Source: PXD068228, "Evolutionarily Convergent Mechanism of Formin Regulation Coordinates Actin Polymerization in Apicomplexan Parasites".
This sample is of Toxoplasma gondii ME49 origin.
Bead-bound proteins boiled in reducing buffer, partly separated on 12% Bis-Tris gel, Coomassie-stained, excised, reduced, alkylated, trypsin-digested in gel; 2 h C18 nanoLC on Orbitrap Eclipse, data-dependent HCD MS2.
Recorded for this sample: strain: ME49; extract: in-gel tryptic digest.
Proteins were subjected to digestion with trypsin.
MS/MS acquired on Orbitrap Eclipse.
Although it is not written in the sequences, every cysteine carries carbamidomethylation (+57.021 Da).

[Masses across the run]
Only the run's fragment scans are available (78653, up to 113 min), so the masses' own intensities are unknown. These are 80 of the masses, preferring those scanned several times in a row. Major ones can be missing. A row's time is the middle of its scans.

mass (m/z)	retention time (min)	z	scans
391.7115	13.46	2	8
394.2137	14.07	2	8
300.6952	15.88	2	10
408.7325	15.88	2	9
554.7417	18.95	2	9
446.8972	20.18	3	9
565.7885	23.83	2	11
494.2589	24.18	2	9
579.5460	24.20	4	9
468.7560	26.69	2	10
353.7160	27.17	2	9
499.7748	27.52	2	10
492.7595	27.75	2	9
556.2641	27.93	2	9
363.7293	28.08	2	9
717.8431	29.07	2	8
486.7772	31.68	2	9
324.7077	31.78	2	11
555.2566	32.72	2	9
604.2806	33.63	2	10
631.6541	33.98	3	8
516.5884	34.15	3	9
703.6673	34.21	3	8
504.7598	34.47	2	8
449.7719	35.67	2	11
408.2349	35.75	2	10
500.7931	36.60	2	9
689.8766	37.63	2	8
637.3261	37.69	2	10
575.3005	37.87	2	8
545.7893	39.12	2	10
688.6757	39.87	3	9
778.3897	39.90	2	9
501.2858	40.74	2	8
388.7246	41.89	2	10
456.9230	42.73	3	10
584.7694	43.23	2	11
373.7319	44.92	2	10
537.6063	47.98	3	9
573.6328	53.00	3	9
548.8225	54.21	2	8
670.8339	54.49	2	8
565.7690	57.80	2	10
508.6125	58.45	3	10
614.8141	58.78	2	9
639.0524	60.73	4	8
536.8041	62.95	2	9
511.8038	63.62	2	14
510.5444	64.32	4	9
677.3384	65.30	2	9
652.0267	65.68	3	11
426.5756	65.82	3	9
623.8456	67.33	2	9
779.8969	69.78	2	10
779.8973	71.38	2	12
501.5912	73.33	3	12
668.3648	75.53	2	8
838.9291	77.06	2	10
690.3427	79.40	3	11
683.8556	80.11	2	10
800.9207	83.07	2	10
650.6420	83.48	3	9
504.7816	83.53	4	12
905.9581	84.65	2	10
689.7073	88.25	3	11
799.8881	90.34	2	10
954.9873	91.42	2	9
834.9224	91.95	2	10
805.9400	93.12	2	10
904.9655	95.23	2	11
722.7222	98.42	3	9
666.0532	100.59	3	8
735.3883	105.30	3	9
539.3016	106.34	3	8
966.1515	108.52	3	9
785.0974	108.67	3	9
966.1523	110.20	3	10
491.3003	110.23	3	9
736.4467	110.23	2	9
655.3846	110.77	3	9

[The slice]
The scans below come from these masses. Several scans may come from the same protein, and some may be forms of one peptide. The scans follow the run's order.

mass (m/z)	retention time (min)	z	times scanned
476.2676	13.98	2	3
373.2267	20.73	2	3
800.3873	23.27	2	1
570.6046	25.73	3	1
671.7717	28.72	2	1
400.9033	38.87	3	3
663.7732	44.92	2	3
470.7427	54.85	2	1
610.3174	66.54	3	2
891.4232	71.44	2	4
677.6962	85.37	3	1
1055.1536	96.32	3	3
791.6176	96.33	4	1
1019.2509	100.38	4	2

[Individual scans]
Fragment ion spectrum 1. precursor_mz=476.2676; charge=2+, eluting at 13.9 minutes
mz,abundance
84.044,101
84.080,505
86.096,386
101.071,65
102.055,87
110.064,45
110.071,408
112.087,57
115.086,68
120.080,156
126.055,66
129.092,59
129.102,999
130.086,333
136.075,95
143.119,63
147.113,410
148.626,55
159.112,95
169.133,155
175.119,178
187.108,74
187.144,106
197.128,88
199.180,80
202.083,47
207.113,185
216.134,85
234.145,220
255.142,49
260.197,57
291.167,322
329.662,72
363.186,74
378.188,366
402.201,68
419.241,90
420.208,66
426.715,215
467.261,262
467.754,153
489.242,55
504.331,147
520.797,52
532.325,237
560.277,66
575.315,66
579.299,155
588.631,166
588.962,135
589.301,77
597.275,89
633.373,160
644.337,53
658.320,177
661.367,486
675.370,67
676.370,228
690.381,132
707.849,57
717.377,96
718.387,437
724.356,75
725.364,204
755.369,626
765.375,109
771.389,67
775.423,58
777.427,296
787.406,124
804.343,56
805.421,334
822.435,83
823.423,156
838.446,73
Interpretation: RYVIEGSK - 99%
Interpreted peaks: 147.113 = y1; 234.145 = y2; 291.167 = y3; 420.208 = y4; 419.241 = b3; 532.325 = b4; 661.367 = b5; 718.387 = b6; 805.421 = b7; 129.102 = y1-H2O; 130.086 = y1-NH3; 216.134 = y2-H2O; 402.201 = y4-H2O; 644.337 = b5-NH3; 787.406 = b7-H2O; 504.331 = a4; 633.373 = a5; 777.427 = a7; 467.261 = prec-H2O^2; 467.754 = prec-NH3^2; 84.044 = imm(E-H2O); 84.080 = imm(K-NH3); 86.096 = imm(L/I); 102.055 = imm(E); 112.087 = imm(R-NH3); 136.075 = imm(Y)

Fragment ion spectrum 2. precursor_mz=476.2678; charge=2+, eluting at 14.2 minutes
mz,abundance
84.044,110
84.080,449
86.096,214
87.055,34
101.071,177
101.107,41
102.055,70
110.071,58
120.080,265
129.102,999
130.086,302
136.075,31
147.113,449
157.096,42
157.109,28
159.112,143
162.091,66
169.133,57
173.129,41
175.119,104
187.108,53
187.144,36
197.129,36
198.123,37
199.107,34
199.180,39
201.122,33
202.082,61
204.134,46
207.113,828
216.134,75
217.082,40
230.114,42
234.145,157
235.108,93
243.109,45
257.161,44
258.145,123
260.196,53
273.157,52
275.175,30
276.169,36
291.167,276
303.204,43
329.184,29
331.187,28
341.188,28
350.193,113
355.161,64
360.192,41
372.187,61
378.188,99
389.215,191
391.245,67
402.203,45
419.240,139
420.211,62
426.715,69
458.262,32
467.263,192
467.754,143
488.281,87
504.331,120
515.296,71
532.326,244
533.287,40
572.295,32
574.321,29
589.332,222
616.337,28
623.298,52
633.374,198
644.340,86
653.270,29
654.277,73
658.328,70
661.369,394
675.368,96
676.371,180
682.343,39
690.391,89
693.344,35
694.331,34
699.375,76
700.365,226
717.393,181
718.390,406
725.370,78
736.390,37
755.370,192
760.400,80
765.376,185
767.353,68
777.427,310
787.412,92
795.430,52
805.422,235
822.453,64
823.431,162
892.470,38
The same precursor as scan 1 and at about the same time. The peaks in common include scan 1's b4, b5, b6, b7, y1, y2, y3 and y4.
Interpretation: RYVIEGSK - 99%
Interpreted peaks: 147.113 = y1; 234.145 = y2; 291.167 = y3; 420.211 = y4; 795.430 = y7; 419.240 = b3; 532.326 = b4; 661.369 = b5; 331.187 = b5^2; 718.390 = b6; 805.422 = b7; 129.102 = y1-H2O; 130.086 = y1-NH3; 216.134 = y2-H2O; 273.157 = y3-H2O; 402.203 = y4-H2O; 258.145 = y5-H2O^2; 389.215 = y7-H2O^2; 515.296 = b4-NH3; 644.340 = b5-NH3; 787.412 = b7-H2O; 391.245 = a3; 504.331 = a4; 633.374 = a5; 690.391 = a6; 777.427 = a7; 467.263 = prec-H2O^2; 467.754 = prec-NH3^2; 84.044 = imm(E-H2O); 84.080 = imm(K-NH3); 86.096 = imm(L/I); 101.107 = imm(K); 102.055 = imm(E); 136.075 = imm(Y)

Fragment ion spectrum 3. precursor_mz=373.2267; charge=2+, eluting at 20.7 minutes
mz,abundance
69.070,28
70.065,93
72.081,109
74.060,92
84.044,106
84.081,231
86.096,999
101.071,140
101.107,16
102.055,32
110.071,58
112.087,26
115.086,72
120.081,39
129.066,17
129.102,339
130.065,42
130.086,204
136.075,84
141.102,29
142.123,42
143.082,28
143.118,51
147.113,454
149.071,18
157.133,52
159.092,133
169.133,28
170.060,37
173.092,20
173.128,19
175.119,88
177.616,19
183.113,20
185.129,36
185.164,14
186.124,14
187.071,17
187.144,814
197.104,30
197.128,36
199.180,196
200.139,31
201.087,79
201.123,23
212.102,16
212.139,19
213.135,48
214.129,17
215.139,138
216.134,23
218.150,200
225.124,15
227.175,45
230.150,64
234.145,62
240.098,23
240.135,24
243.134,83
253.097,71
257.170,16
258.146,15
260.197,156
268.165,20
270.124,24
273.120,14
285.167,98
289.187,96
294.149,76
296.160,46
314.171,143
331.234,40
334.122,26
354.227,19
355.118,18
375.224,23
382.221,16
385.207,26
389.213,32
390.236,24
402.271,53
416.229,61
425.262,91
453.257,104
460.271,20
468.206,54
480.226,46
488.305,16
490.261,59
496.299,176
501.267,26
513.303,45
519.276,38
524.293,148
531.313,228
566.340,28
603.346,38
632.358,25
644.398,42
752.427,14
Interpretation: TIELAAK - 99%
Interpreted peaks: 147.113 = y1; 218.150 = y2; 289.187 = y3; 402.271 = y4; 531.313 = y5; 644.398 = y6; 215.139 = b2; 129.102 = y1-H2O; 130.086 = y1-NH3; 200.139 = y2-H2O; 201.123 = y2-NH3; 513.303 = y5-H2O; 197.128 = b2-H2O; 74.060 = a1; 187.144 = a2; 115.086 = internal-AA-CO; 143.082 = internal-AA; 157.133 = internal-LA-CO; 185.129 = internal-LA; 225.124 = internal-IE-H2O; 243.134 = internal-IE; 296.160 = internal-ELA-H2O; 314.171 = internal-ELA; 385.207 = internal-ELAA; 84.044 = imm(E-H2O); 84.081 = imm(K-NH3); 86.096 = imm(L/I); 101.107 = imm(K); 102.055 = imm(E)

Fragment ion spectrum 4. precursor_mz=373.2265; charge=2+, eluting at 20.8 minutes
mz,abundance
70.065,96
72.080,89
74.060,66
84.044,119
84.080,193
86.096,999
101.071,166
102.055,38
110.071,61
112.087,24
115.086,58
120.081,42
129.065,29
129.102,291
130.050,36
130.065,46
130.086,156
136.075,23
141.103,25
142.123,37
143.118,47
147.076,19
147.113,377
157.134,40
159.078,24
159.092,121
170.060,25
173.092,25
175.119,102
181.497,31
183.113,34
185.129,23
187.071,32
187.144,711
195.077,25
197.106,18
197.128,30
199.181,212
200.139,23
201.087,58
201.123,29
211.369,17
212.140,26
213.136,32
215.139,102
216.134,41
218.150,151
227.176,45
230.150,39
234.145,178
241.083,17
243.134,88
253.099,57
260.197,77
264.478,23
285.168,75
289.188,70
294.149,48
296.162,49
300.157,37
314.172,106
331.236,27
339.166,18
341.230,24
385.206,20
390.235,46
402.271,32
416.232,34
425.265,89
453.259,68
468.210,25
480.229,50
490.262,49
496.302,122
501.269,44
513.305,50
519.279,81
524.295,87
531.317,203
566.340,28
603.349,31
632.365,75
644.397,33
Same precursor as scan 3 and at about the same time. Recurring here: scan 3's b2, y1, y2, y3, y4, y5 and y6.
Interpretation: TIELAAK - 99%
Interpreted peaks: 147.113 = y1; 218.150 = y2; 289.188 = y3; 402.271 = y4; 531.317 = y5; 644.397 = y6; 215.139 = b2; 129.102 = y1-H2O; 130.086 = y1-NH3; 200.139 = y2-H2O; 201.123 = y2-NH3; 513.305 = y5-H2O; 197.128 = b2-H2O; 74.060 = a1; 187.144 = a2; 157.134 = internal-LA-CO; 185.129 = internal-LA; 243.134 = internal-IE; 296.162 = internal-ELA-H2O; 314.172 = internal-ELA; 385.206 = internal-ELAA; 84.044 = imm(E-H2O); 84.080 = imm(K-NH3); 86.096 = imm(L/I); 102.055 = imm(E)

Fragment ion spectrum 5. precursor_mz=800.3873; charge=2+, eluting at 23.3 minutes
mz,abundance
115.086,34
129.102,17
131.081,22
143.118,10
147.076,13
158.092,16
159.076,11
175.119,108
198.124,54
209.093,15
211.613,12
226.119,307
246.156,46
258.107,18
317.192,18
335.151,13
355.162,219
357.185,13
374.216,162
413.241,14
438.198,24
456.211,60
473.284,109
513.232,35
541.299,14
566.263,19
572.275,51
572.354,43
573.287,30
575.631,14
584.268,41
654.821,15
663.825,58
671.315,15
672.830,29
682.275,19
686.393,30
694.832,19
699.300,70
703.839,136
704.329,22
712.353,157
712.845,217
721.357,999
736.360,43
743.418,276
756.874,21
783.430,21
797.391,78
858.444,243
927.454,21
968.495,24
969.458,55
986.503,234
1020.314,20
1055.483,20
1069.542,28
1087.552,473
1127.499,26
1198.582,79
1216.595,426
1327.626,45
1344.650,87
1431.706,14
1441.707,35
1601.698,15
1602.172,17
Interpretation: SAPQETQDGNVVGAAR - 99%
Interpreted peaks: 175.119 = y1; 246.156 = y2; 317.192 = y3; 374.216 = y4; 473.284 = y5; 572.354 = y6; 686.393 = y7; 743.418 = y8; 858.444 = y9; 986.503 = y10; 1087.552 = y11; 1216.595 = y12; 1344.650 = y13; 672.830 = y13^2; 1441.707 = y14; 721.357 = y14^2; 756.874 = y15^2; 159.076 = b2; 513.232 = b5; 1127.499 = b11; 158.092 = y1-NH3; 357.185 = y4-NH3; 968.495 = y10-H2O; 1069.542 = y11-H2O; 1198.582 = y12-H2O; 1327.626 = y13-NH3; 663.825 = y13-H2O^2; 712.353 = y14-H2O^2; 712.845 = y14-NH3^2; 131.081 = a2; 198.124 = internal-PQ-CO; 226.119 = internal-PQ; 258.107 = internal-QE; 355.162 = internal-PQE; 456.211 = internal-PQET; 584.268 = internal-PQETQ; 699.300 = internal-PQETQD

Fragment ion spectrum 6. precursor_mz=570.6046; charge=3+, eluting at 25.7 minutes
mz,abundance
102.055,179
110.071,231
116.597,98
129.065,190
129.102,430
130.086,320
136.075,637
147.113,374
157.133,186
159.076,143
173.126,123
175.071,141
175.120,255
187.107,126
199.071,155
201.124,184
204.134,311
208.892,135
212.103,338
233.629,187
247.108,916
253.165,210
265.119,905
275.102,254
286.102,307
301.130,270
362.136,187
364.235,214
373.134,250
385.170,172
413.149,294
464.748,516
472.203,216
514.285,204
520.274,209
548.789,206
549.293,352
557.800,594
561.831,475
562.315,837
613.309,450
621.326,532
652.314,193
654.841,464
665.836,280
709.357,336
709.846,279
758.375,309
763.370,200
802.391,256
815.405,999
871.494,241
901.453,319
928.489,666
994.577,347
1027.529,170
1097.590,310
Interpretation: EYSSESVIGHTSASAGK - 99%
Interpreted peaks: 147.113 = y1; 204.134 = y2; 520.274 = y6; 621.326 = y7; 758.375 = y8; 815.405 = y9; 928.489 = y10; 464.748 = y10^2; 514.285 = y11^2; 557.800 = y12^2; 665.836 = y14^2; 709.357 = y15^2; 129.102 = y1-H2O; 130.086 = y1-NH3; 187.107 = y2-NH3; 548.789 = y12-H2O^2; 549.293 = y12-NH3^2; 613.309 = y13-H2O^2; 275.102 = b2-H2O; 362.136 = b3-H2O; 102.055 = a1; 265.119 = a2; 129.065 = internal-AG; 159.076 = internal-SA; 175.071 = internal-SS; 110.071 = imm(H); 136.075 = imm(Y)

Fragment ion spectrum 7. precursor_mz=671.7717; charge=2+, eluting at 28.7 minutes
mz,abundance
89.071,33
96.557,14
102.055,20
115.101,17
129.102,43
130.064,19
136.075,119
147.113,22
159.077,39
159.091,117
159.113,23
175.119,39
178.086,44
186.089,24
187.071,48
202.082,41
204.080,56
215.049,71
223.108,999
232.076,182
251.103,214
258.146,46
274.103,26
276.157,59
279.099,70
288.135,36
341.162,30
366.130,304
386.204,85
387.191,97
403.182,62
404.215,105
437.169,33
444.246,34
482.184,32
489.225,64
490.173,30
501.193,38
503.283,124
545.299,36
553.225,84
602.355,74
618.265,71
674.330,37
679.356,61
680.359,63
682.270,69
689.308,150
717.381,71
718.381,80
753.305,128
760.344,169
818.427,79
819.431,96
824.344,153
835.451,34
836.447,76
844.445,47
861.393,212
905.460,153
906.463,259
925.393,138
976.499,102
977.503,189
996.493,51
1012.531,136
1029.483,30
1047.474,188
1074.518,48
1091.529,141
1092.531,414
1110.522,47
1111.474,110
Interpretation: ACWTAAEACM(ox)R - 99%
Interpreted peaks: 175.119 = y1; 482.184 = y3; 553.225 = y4; 682.270 = y5; 753.305 = y6; 824.344 = y7; 925.393 = y8; 1111.474 = y9; 232.076 = b2; 489.225 = y4-CH4SO; 618.265 = y5-CH4SO; 689.308 = y6-CH4SO; 760.344 = y7-CH4SO; 861.393 = y8-CH4SO; 1047.474 = y9-CH4SO; 501.193 = b4-H2O; 204.080 = a2; 102.055 = imm(E); 159.091 = imm(W)
Probable co-eluting peptide: SYDASTDVVQEK/2 at m/z 671.31, with 147.113 = y1; 251.103 = b2; 276.157 = y2; 366.130 = b3; 404.215 = y3; 437.169 = b4; 503.283 = y4; 602.355 = y5; 717.381 = y6; 818.427 = y7; 905.460 = y8; 976.499 = y9; 1091.529 = y10

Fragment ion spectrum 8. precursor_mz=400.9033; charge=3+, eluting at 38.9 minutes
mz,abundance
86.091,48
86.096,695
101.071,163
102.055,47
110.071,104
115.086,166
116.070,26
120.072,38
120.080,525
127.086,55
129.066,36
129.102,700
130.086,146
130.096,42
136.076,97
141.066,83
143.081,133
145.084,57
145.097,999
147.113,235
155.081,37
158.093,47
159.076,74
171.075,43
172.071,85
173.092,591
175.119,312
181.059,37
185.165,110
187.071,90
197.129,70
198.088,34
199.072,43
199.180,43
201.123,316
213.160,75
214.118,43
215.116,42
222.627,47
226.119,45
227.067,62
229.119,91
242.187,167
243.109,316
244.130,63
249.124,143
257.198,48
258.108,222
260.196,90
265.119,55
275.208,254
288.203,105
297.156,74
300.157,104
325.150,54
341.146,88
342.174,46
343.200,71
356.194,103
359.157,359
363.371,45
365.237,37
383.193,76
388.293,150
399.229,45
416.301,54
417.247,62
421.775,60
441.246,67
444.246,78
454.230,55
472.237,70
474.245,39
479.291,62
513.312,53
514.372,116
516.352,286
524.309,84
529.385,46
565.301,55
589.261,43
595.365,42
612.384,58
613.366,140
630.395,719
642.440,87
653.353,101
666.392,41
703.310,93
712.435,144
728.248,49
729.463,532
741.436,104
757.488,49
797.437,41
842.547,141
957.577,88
Interpretation: TAADIVNGALKK - 99%
Interpreted peaks: 147.113 = y1; 275.208 = y2; 388.293 = y3; 516.352 = y5; 630.395 = y6; 729.463 = y7; 365.237 = y7^2; 842.547 = y8; 421.775 = y8^2; 957.577 = y9; 479.291 = y9^2; 173.092 = b2; 244.130 = b3; 359.157 = b4; 472.237 = b5; 129.102 = y1-H2O; 130.086 = y1-NH3; 257.198 = y2-H2O; 613.366 = y6-NH3; 712.435 = y7-NH3; 155.081 = b2-H2O; 226.119 = b3-H2O; 341.146 = b4-H2O; 454.230 = b5-H2O; 145.097 = a2; 444.246 = a5; 101.071 = internal-GA-CO; 115.086 = internal-AA-CO; 129.066 = internal-GA; 143.081 = internal-AA; 159.076 = internal-AD-CO; 172.071 = internal-NG; 185.165 = internal-IV-CO; 187.071 = internal-AD; 201.123 = internal-DI-CO; 213.160 = internal-IV; 214.118 = internal-VN; 229.119 = internal-DI; 242.187 = internal-LK; 243.109 = internal-NGA; 258.108 = internal-AAD; 300.157 = internal-ADI; 356.194 = internal-NGAL; 86.096 = imm(L/I)

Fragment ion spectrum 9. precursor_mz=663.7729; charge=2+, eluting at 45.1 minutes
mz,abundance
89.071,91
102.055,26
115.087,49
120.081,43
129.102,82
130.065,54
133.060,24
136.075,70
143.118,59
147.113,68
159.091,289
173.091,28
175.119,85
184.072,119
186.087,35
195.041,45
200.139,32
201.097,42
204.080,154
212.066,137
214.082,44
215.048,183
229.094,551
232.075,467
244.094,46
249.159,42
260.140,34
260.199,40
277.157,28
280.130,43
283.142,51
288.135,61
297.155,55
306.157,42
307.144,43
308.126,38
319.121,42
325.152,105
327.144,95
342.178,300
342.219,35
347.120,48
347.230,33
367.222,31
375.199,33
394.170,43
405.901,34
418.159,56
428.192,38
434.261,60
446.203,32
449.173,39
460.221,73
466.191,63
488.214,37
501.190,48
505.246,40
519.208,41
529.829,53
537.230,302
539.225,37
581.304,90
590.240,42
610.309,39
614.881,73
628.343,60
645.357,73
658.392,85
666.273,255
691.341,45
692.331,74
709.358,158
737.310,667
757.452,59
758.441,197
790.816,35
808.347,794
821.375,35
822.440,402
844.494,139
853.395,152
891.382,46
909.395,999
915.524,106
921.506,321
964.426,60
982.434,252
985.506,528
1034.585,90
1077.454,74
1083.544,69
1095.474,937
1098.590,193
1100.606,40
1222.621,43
Relative to scan 7, the neutral mass is about 16.00 Da lighter. Recurring here: that scan's b2 and y1. Moved by the same mass: that scan's y3 to 466.191, y4 to 537.230, y5 to 666.273, y6 to 737.310, y7 to 808.347.
Interpretation: ACWTAAEACMR - 99%
Interpreted peaks: 175.119 = y1; 306.157 = y2; 466.191 = y3; 537.230 = y4; 666.273 = y5; 737.310 = y6; 808.347 = y7; 909.395 = y8; 1095.474 = y9; 232.075 = b2; 418.159 = b3; 519.208 = b4; 590.240 = b5; 891.382 = y8-H2O; 1077.454 = y9-H2O; 501.190 = b4-H2O; 204.080 = a2; 173.091 = internal-TA; 260.140 = internal-WT-CO; 288.135 = internal-WT; 319.121 = internal-CW-CO; 347.120 = internal-CW; 102.055 = imm(E); 159.091 = imm(W)

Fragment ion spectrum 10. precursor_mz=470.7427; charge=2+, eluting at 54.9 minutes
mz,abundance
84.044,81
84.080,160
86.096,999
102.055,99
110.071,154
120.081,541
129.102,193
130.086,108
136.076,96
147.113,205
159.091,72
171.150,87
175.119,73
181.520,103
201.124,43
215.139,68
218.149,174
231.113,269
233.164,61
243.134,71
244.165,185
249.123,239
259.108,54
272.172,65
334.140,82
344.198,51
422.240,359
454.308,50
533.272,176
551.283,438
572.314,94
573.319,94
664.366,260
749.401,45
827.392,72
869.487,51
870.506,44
Interpretation: EFIEGFAK - 99%
Interpreted peaks: 147.113 = y1; 218.149 = y2; 422.240 = y4; 551.283 = y5; 664.366 = y6; 129.102 = y1-H2O; 130.086 = y1-NH3; 201.124 = y2-NH3; 533.272 = y5-H2O; 259.108 = b2-H2O; 102.055 = a1; 249.123 = a2; 215.139 = internal-IE-CO; 243.134 = internal-IE; 334.140 = internal-EGF; 84.044 = imm(E-H2O); 84.080 = imm(K-NH3); 86.096 = imm(L/I); 120.081 = imm(F)

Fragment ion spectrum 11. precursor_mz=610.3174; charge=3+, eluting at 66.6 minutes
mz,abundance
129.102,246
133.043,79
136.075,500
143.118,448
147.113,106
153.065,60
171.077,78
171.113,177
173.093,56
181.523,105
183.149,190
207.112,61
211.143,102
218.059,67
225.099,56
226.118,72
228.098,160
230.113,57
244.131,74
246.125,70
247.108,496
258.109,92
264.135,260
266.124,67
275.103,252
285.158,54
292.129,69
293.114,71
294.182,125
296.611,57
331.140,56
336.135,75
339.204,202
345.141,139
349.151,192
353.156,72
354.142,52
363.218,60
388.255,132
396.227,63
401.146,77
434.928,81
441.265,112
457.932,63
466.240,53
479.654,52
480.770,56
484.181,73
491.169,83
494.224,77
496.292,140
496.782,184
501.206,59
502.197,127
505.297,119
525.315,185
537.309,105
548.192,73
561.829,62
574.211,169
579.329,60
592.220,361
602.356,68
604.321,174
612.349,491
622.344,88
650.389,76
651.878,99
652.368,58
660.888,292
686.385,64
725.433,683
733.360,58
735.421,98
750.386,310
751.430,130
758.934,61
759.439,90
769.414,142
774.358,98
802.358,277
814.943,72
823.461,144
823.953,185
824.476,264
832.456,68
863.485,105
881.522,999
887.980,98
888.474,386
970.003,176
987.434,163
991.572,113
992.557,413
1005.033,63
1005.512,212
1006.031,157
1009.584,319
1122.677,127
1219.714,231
Interpretation: QYGCTPLQGVLSHQLK - 99%
Interpreted peaks: 147.113 = y1; 388.255 = y3; 525.315 = y4; 612.349 = y5; 725.433 = y6; 363.218 = y6^2; 881.522 = y8; 441.265 = y8^2; 1009.584 = y9; 505.297 = y9^2; 1122.677 = y10; 561.829 = y10^2; 1219.714 = y11; 660.888 = y12^2; 769.414 = y14^2; 292.129 = b2; 349.151 = b3; 129.102 = y1-H2O; 991.572 = y9-H2O; 992.557 = y9-NH3; 496.292 = y9-H2O^2; 496.782 = y9-NH3^2; 651.878 = y12-H2O^2; 652.368 = y12-NH3^2; 275.103 = b2-NH3; 331.140 = b3-H2O; 491.169 = b4-H2O; 592.220 = b5-H2O; 802.358 = b7-H2O; 987.434 = b9-H2O; 264.135 = a2; 604.321 = prec-H2O^3; 183.149 = internal-PL-CO; 211.143 = internal-PL; 218.059 = internal-GC; 225.099 = internal-SH; 266.124 = internal-HQ; 285.158 = internal-QGV; 339.204 = internal-PLQ; 353.156 = internal-SHQ; 396.227 = internal-PLQG; 466.240 = internal-LSHQ; 133.043 = imm(C(cam)); 136.075 = imm(Y)

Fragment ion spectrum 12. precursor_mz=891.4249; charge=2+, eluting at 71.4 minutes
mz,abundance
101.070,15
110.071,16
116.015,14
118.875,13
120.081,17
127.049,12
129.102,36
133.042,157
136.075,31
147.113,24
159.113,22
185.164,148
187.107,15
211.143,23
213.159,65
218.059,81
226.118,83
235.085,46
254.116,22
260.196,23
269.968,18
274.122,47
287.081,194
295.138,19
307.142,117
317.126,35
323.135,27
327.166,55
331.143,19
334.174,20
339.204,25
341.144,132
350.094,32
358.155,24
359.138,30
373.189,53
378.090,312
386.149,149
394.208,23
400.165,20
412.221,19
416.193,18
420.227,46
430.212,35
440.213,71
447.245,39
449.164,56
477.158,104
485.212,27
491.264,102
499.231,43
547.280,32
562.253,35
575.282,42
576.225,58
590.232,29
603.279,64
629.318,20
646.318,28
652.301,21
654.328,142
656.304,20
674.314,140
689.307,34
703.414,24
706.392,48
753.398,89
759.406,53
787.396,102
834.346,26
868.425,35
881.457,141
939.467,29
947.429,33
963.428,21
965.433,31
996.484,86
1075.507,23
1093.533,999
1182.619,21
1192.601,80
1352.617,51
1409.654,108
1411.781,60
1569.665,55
Interpretation: VICGCVPGADVYALCK - 99%
Interpreted peaks: 147.113 = y1; 307.142 = y2; 420.227 = y3; 491.264 = y4; 654.328 = y5; 753.398 = y6; 868.425 = y7; 939.467 = y8; 996.484 = y9; 1093.533 = y10; 1192.601 = y11; 1352.617 = y12; 1409.654 = y13; 1569.665 = y14; 213.159 = b2; 373.189 = b3; 430.212 = b4; 689.307 = b6; 129.102 = y1-H2O; 185.164 = a2; 218.059 = internal-CG; 226.118 = internal-PGA; 274.122 = internal-IC; 317.126 = internal-GCV; 331.143 = internal-ICG; 334.174 = internal-VYA; 341.144 = internal-PGAD; 378.090 = internal-CGC; 440.213 = internal-PGADV; 477.158 = internal-CGCV; 603.279 = internal-PGADVY; 133.042 = imm(C(cam)); 136.075 = imm(Y)

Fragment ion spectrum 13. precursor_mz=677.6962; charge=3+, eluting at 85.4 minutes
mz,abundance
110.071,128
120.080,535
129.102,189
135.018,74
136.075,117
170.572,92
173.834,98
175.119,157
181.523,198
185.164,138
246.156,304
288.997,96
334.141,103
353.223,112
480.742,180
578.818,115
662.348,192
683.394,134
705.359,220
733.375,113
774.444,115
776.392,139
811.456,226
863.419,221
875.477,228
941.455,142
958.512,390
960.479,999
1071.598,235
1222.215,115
Interpretation: LFHSVVQFLPSASLSGDAR - 99%
Interpreted peaks: 175.119 = y1; 246.156 = y2; 705.359 = y7; 776.392 = y8; 863.419 = y9; 960.479 = y10; 480.742 = y10^2; 683.394 = b6; 811.456 = b7; 958.512 = b8; 1071.598 = b9; 110.071 = imm(H); 120.080 = imm(F)

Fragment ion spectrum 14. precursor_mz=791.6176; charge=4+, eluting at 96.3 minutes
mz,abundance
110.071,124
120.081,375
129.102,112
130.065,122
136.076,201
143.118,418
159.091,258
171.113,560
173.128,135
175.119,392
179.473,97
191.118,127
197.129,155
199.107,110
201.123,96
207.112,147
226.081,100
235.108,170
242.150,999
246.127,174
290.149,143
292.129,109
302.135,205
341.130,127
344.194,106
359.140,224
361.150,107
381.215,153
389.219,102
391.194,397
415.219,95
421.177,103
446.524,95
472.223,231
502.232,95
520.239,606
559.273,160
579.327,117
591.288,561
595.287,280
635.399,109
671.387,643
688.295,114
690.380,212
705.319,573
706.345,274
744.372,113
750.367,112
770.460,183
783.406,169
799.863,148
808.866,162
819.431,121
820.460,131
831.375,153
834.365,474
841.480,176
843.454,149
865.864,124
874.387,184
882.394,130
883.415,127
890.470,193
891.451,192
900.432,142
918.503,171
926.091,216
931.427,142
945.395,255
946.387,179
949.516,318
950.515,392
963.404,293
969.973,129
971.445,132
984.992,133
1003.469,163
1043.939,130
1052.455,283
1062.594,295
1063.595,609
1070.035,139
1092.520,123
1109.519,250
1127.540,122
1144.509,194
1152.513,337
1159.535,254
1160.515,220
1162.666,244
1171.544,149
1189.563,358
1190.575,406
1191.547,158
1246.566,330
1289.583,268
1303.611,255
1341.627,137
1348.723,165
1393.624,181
Interpretation: GIAFPTCISINEICGHFSPVEENAETDR - 99%
Interpreted peaks: 175.119 = y1; 290.149 = y2; 391.194 = y3; 520.239 = y4; 705.319 = y6; 834.365 = y7; 963.404 = y8; 1159.535 = y10; 1246.566 = y11; 1393.624 = y12; 1052.455 = y18^2; 1152.513 = y20^2; 171.113 = b2; 242.150 = b3; 389.219 = b4; 502.232 = y4-H2O; 688.295 = y6-NH3; 945.395 = y8-H2O; 946.387 = y8-NH3; 865.864 = y15-NH3^2; 1043.939 = y18-NH3^2; 1092.520 = b20-NH3^2; 143.118 = a2; 302.135 = internal-AET; 341.130 = internal-PTC-H2O; 359.140 = internal-PTC; 472.223 = internal-PTCI; 110.071 = imm(H); 120.081 = imm(F)

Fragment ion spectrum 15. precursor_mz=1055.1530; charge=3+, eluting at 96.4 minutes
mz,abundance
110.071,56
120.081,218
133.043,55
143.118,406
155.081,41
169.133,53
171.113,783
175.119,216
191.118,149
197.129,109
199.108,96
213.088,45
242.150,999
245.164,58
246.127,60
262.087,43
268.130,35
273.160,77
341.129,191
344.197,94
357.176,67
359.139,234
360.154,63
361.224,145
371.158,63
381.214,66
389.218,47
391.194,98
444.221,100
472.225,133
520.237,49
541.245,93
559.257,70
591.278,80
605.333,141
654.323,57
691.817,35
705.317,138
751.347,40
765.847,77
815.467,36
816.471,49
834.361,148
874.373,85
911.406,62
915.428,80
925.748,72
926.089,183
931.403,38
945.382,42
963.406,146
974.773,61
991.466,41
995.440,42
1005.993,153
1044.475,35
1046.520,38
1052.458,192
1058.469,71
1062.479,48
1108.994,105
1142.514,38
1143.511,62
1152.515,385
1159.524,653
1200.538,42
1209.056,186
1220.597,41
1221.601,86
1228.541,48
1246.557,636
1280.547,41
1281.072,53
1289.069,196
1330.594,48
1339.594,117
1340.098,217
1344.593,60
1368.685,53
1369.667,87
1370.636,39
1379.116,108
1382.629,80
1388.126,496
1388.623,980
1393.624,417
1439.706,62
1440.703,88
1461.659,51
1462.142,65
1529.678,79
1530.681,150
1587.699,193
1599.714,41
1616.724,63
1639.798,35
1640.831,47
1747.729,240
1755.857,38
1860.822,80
Same neutral mass as scan 14, at another charge and at about the same time. Recurring here: that scan's y6, y7, y8, y10, y11, y12, y18^2 and y20^2.
Interpretation: GIAFPTCISINEICGHFSPVEENAETDR - 99%
Interpreted peaks: 175.119 = y1; 391.194 = y3; 520.237 = y4; 591.278 = y5; 705.317 = y6; 834.361 = y7; 963.406 = y8; 1062.479 = y9; 1159.524 = y10; 1246.557 = y11; 1393.624 = y12; 1530.681 = y13; 765.847 = y13^2; 1587.699 = y14; 1747.729 = y15; 874.373 = y15^2; 1860.822 = y16; 995.440 = y17^2; 1052.458 = y18^2; 1108.994 = y19^2; 1152.515 = y20^2; 1209.056 = y21^2; 1289.069 = y22^2; 1339.594 = y23^2; 1388.126 = y24^2; 1461.659 = y25^2; 974.773 = y25^3; 171.113 = b2; 242.150 = b3; 389.218 = b4; 1228.541 = y11-H2O; 1143.511 = y20-H2O^2; 1200.538 = y21-NH3^2; 1330.594 = y23-H2O^2; 1379.116 = y24-H2O^2; 143.118 = a2; 361.224 = a4; 169.133 = internal-PV-CO; 197.129 = internal-PV; 199.108 = internal-PT; 262.087 = internal-TC; 341.129 = internal-PTC-H2O; 357.176 = internal-INE; 359.139 = internal-PTC; 472.225 = internal-PTCI; 559.257 = internal-PTCIS; 110.071 = imm(H); 120.081 = imm(F); 133.043 = imm(C(cam)); 1340.098 = y23^2+i; 1388.623 = y24^2+i

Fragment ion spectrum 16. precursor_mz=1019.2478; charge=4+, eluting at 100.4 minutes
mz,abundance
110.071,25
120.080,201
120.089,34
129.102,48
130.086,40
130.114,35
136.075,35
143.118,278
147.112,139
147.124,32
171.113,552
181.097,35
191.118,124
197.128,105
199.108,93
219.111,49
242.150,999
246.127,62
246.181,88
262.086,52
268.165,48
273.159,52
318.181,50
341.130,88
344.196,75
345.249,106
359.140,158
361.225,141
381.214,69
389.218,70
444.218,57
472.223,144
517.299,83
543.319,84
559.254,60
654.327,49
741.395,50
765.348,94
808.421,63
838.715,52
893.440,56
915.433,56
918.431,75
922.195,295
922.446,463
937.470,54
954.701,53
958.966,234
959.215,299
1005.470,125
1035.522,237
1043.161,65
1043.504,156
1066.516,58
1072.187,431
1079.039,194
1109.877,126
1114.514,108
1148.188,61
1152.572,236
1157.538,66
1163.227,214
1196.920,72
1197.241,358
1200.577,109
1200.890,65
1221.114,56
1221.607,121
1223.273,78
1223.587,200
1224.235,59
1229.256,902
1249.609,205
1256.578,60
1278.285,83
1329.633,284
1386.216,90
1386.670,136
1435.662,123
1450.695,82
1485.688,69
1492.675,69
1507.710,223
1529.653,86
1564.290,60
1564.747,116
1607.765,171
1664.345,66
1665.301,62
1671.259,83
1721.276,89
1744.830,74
Against scan 14, the neutral mass is about 910.52 Da heavier. Recurring here: scan 14's b2, b3 and b4. Shifted by that mass, divided by the ion's charge: that scan's y18^2 to 1507.710 (y27^2 here), y20^2 to 1607.765 (y29^2 here).
Interpretation: GIAFPTCISINEICGHFSPVEENAETDRVLAEGDVVK - 99%
Interpreted peaks: 147.112 = y1; 246.181 = y2; 345.249 = y3; 517.299 = y5; 543.319 = y10^2; 808.421 = y15^2; 937.470 = y17^2; 1035.522 = y19^2; 1079.039 = y20^2; 1152.572 = y21^2; 1221.114 = y22^2; 1249.609 = y23^2; 1329.633 = y24^2; 1450.695 = y26^2; 1507.710 = y27^2; 1005.470 = y27^3; 1043.161 = y28^3; 1607.765 = y29^2; 1072.187 = y29^3; 1109.877 = y30^3; 1163.227 = y31^3; 1196.920 = y32^3; 1229.256 = y33^3; 1278.285 = y34^3; 958.966 = y34^4; 171.113 = b2; 242.150 = b3; 389.218 = b4; 129.102 = y1-H2O; 130.086 = y1-NH3; 143.118 = a2; 361.225 = a4; 181.097 = internal-PT-H2O; 191.118 = internal-AF-CO; 197.128 = internal-PV; 199.108 = internal-PT; 219.111 = internal-AF; 262.086 = internal-TC; 341.130 = internal-PTC-H2O; 359.140 = internal-PTC; 472.223 = internal-PTCI; 559.254 = internal-PTCIS; 110.071 = imm(H); 120.080 = imm(F); 959.215 = y34^4+i; 1043.504 = y28^3+i; 1221.607 = y22^2+i

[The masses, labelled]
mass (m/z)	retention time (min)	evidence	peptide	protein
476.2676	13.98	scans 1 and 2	RYVIEGSK	Proliferation-associated protein 2G4, putative (S8GGC0)
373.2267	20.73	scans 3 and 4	TIELAAK	Proliferation-associated protein 2G4, putative (S8GGC0)
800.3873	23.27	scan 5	SAPQETQDGNVVGAAR	Nucleolar 12, 25 kDa protein (A0A125YYC6)
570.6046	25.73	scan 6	EYSSESVIGHTSASAGK	Nucleolar 12, 25 kDa protein (A0A125YYC6)
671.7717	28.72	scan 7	ACWTAAEACM(ox)R	Proliferation-associated protein 2G4, putative (S8GGC0)
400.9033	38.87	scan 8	TAADIVNGALKK	Proliferation-associated protein 2G4, putative (S8GGC0)
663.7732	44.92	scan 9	ACWTAAEACMR	Proliferation-associated protein 2G4, putative (S8GGC0)
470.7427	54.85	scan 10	EFIEGFAK	Nucleolar 12, 25 kDa protein (A0A125YYC6)
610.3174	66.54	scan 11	QYGCTPLQGVLSHQLK	Proliferation-associated protein 2G4, putative (S8GGC0)
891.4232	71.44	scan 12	VICGCVPGADVYALCK	Proliferation-associated protein 2G4, putative (S8GGC0)
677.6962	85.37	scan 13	LFHSVVQFLPSASLSGDAR	Nucleolar 12, 25 kDa protein (A0A125YYC6)
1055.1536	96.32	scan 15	GIAFPTCISINEICGHFSPVEENAETDR	Proliferation-associated protein 2G4, putative (S8GGC0)
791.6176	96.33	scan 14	GIAFPTCISINEICGHFSPVEENAETDR	Proliferation-associated protein 2G4, putative (S8GGC0)
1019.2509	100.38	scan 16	GIAFPTCISINEICGHFSPVEENAETDRVLAEGDVVK	Proliferation-associated protein 2G4, putative (S8GGC0)

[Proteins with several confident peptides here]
- Scans 1, 2, 3, 4, 7, 8, 9, 11, 12, 14, 15 and 16: 8 peptides of Proliferation-associated protein 2G4, putative (TGME49_279390, S8GGC0). These scans cover residues 85-112, 138-174, 224-234 and 248-278 of its 462 residues.
- Scans 5, 6, 10 and 13: 4 peptides of Nucleolar 12, 25 kDa protein (TGME49_216435, A0A125YYC6). These scans cover residues 25-32, 92-108, 178-196 and 288-303 of its 350 residues.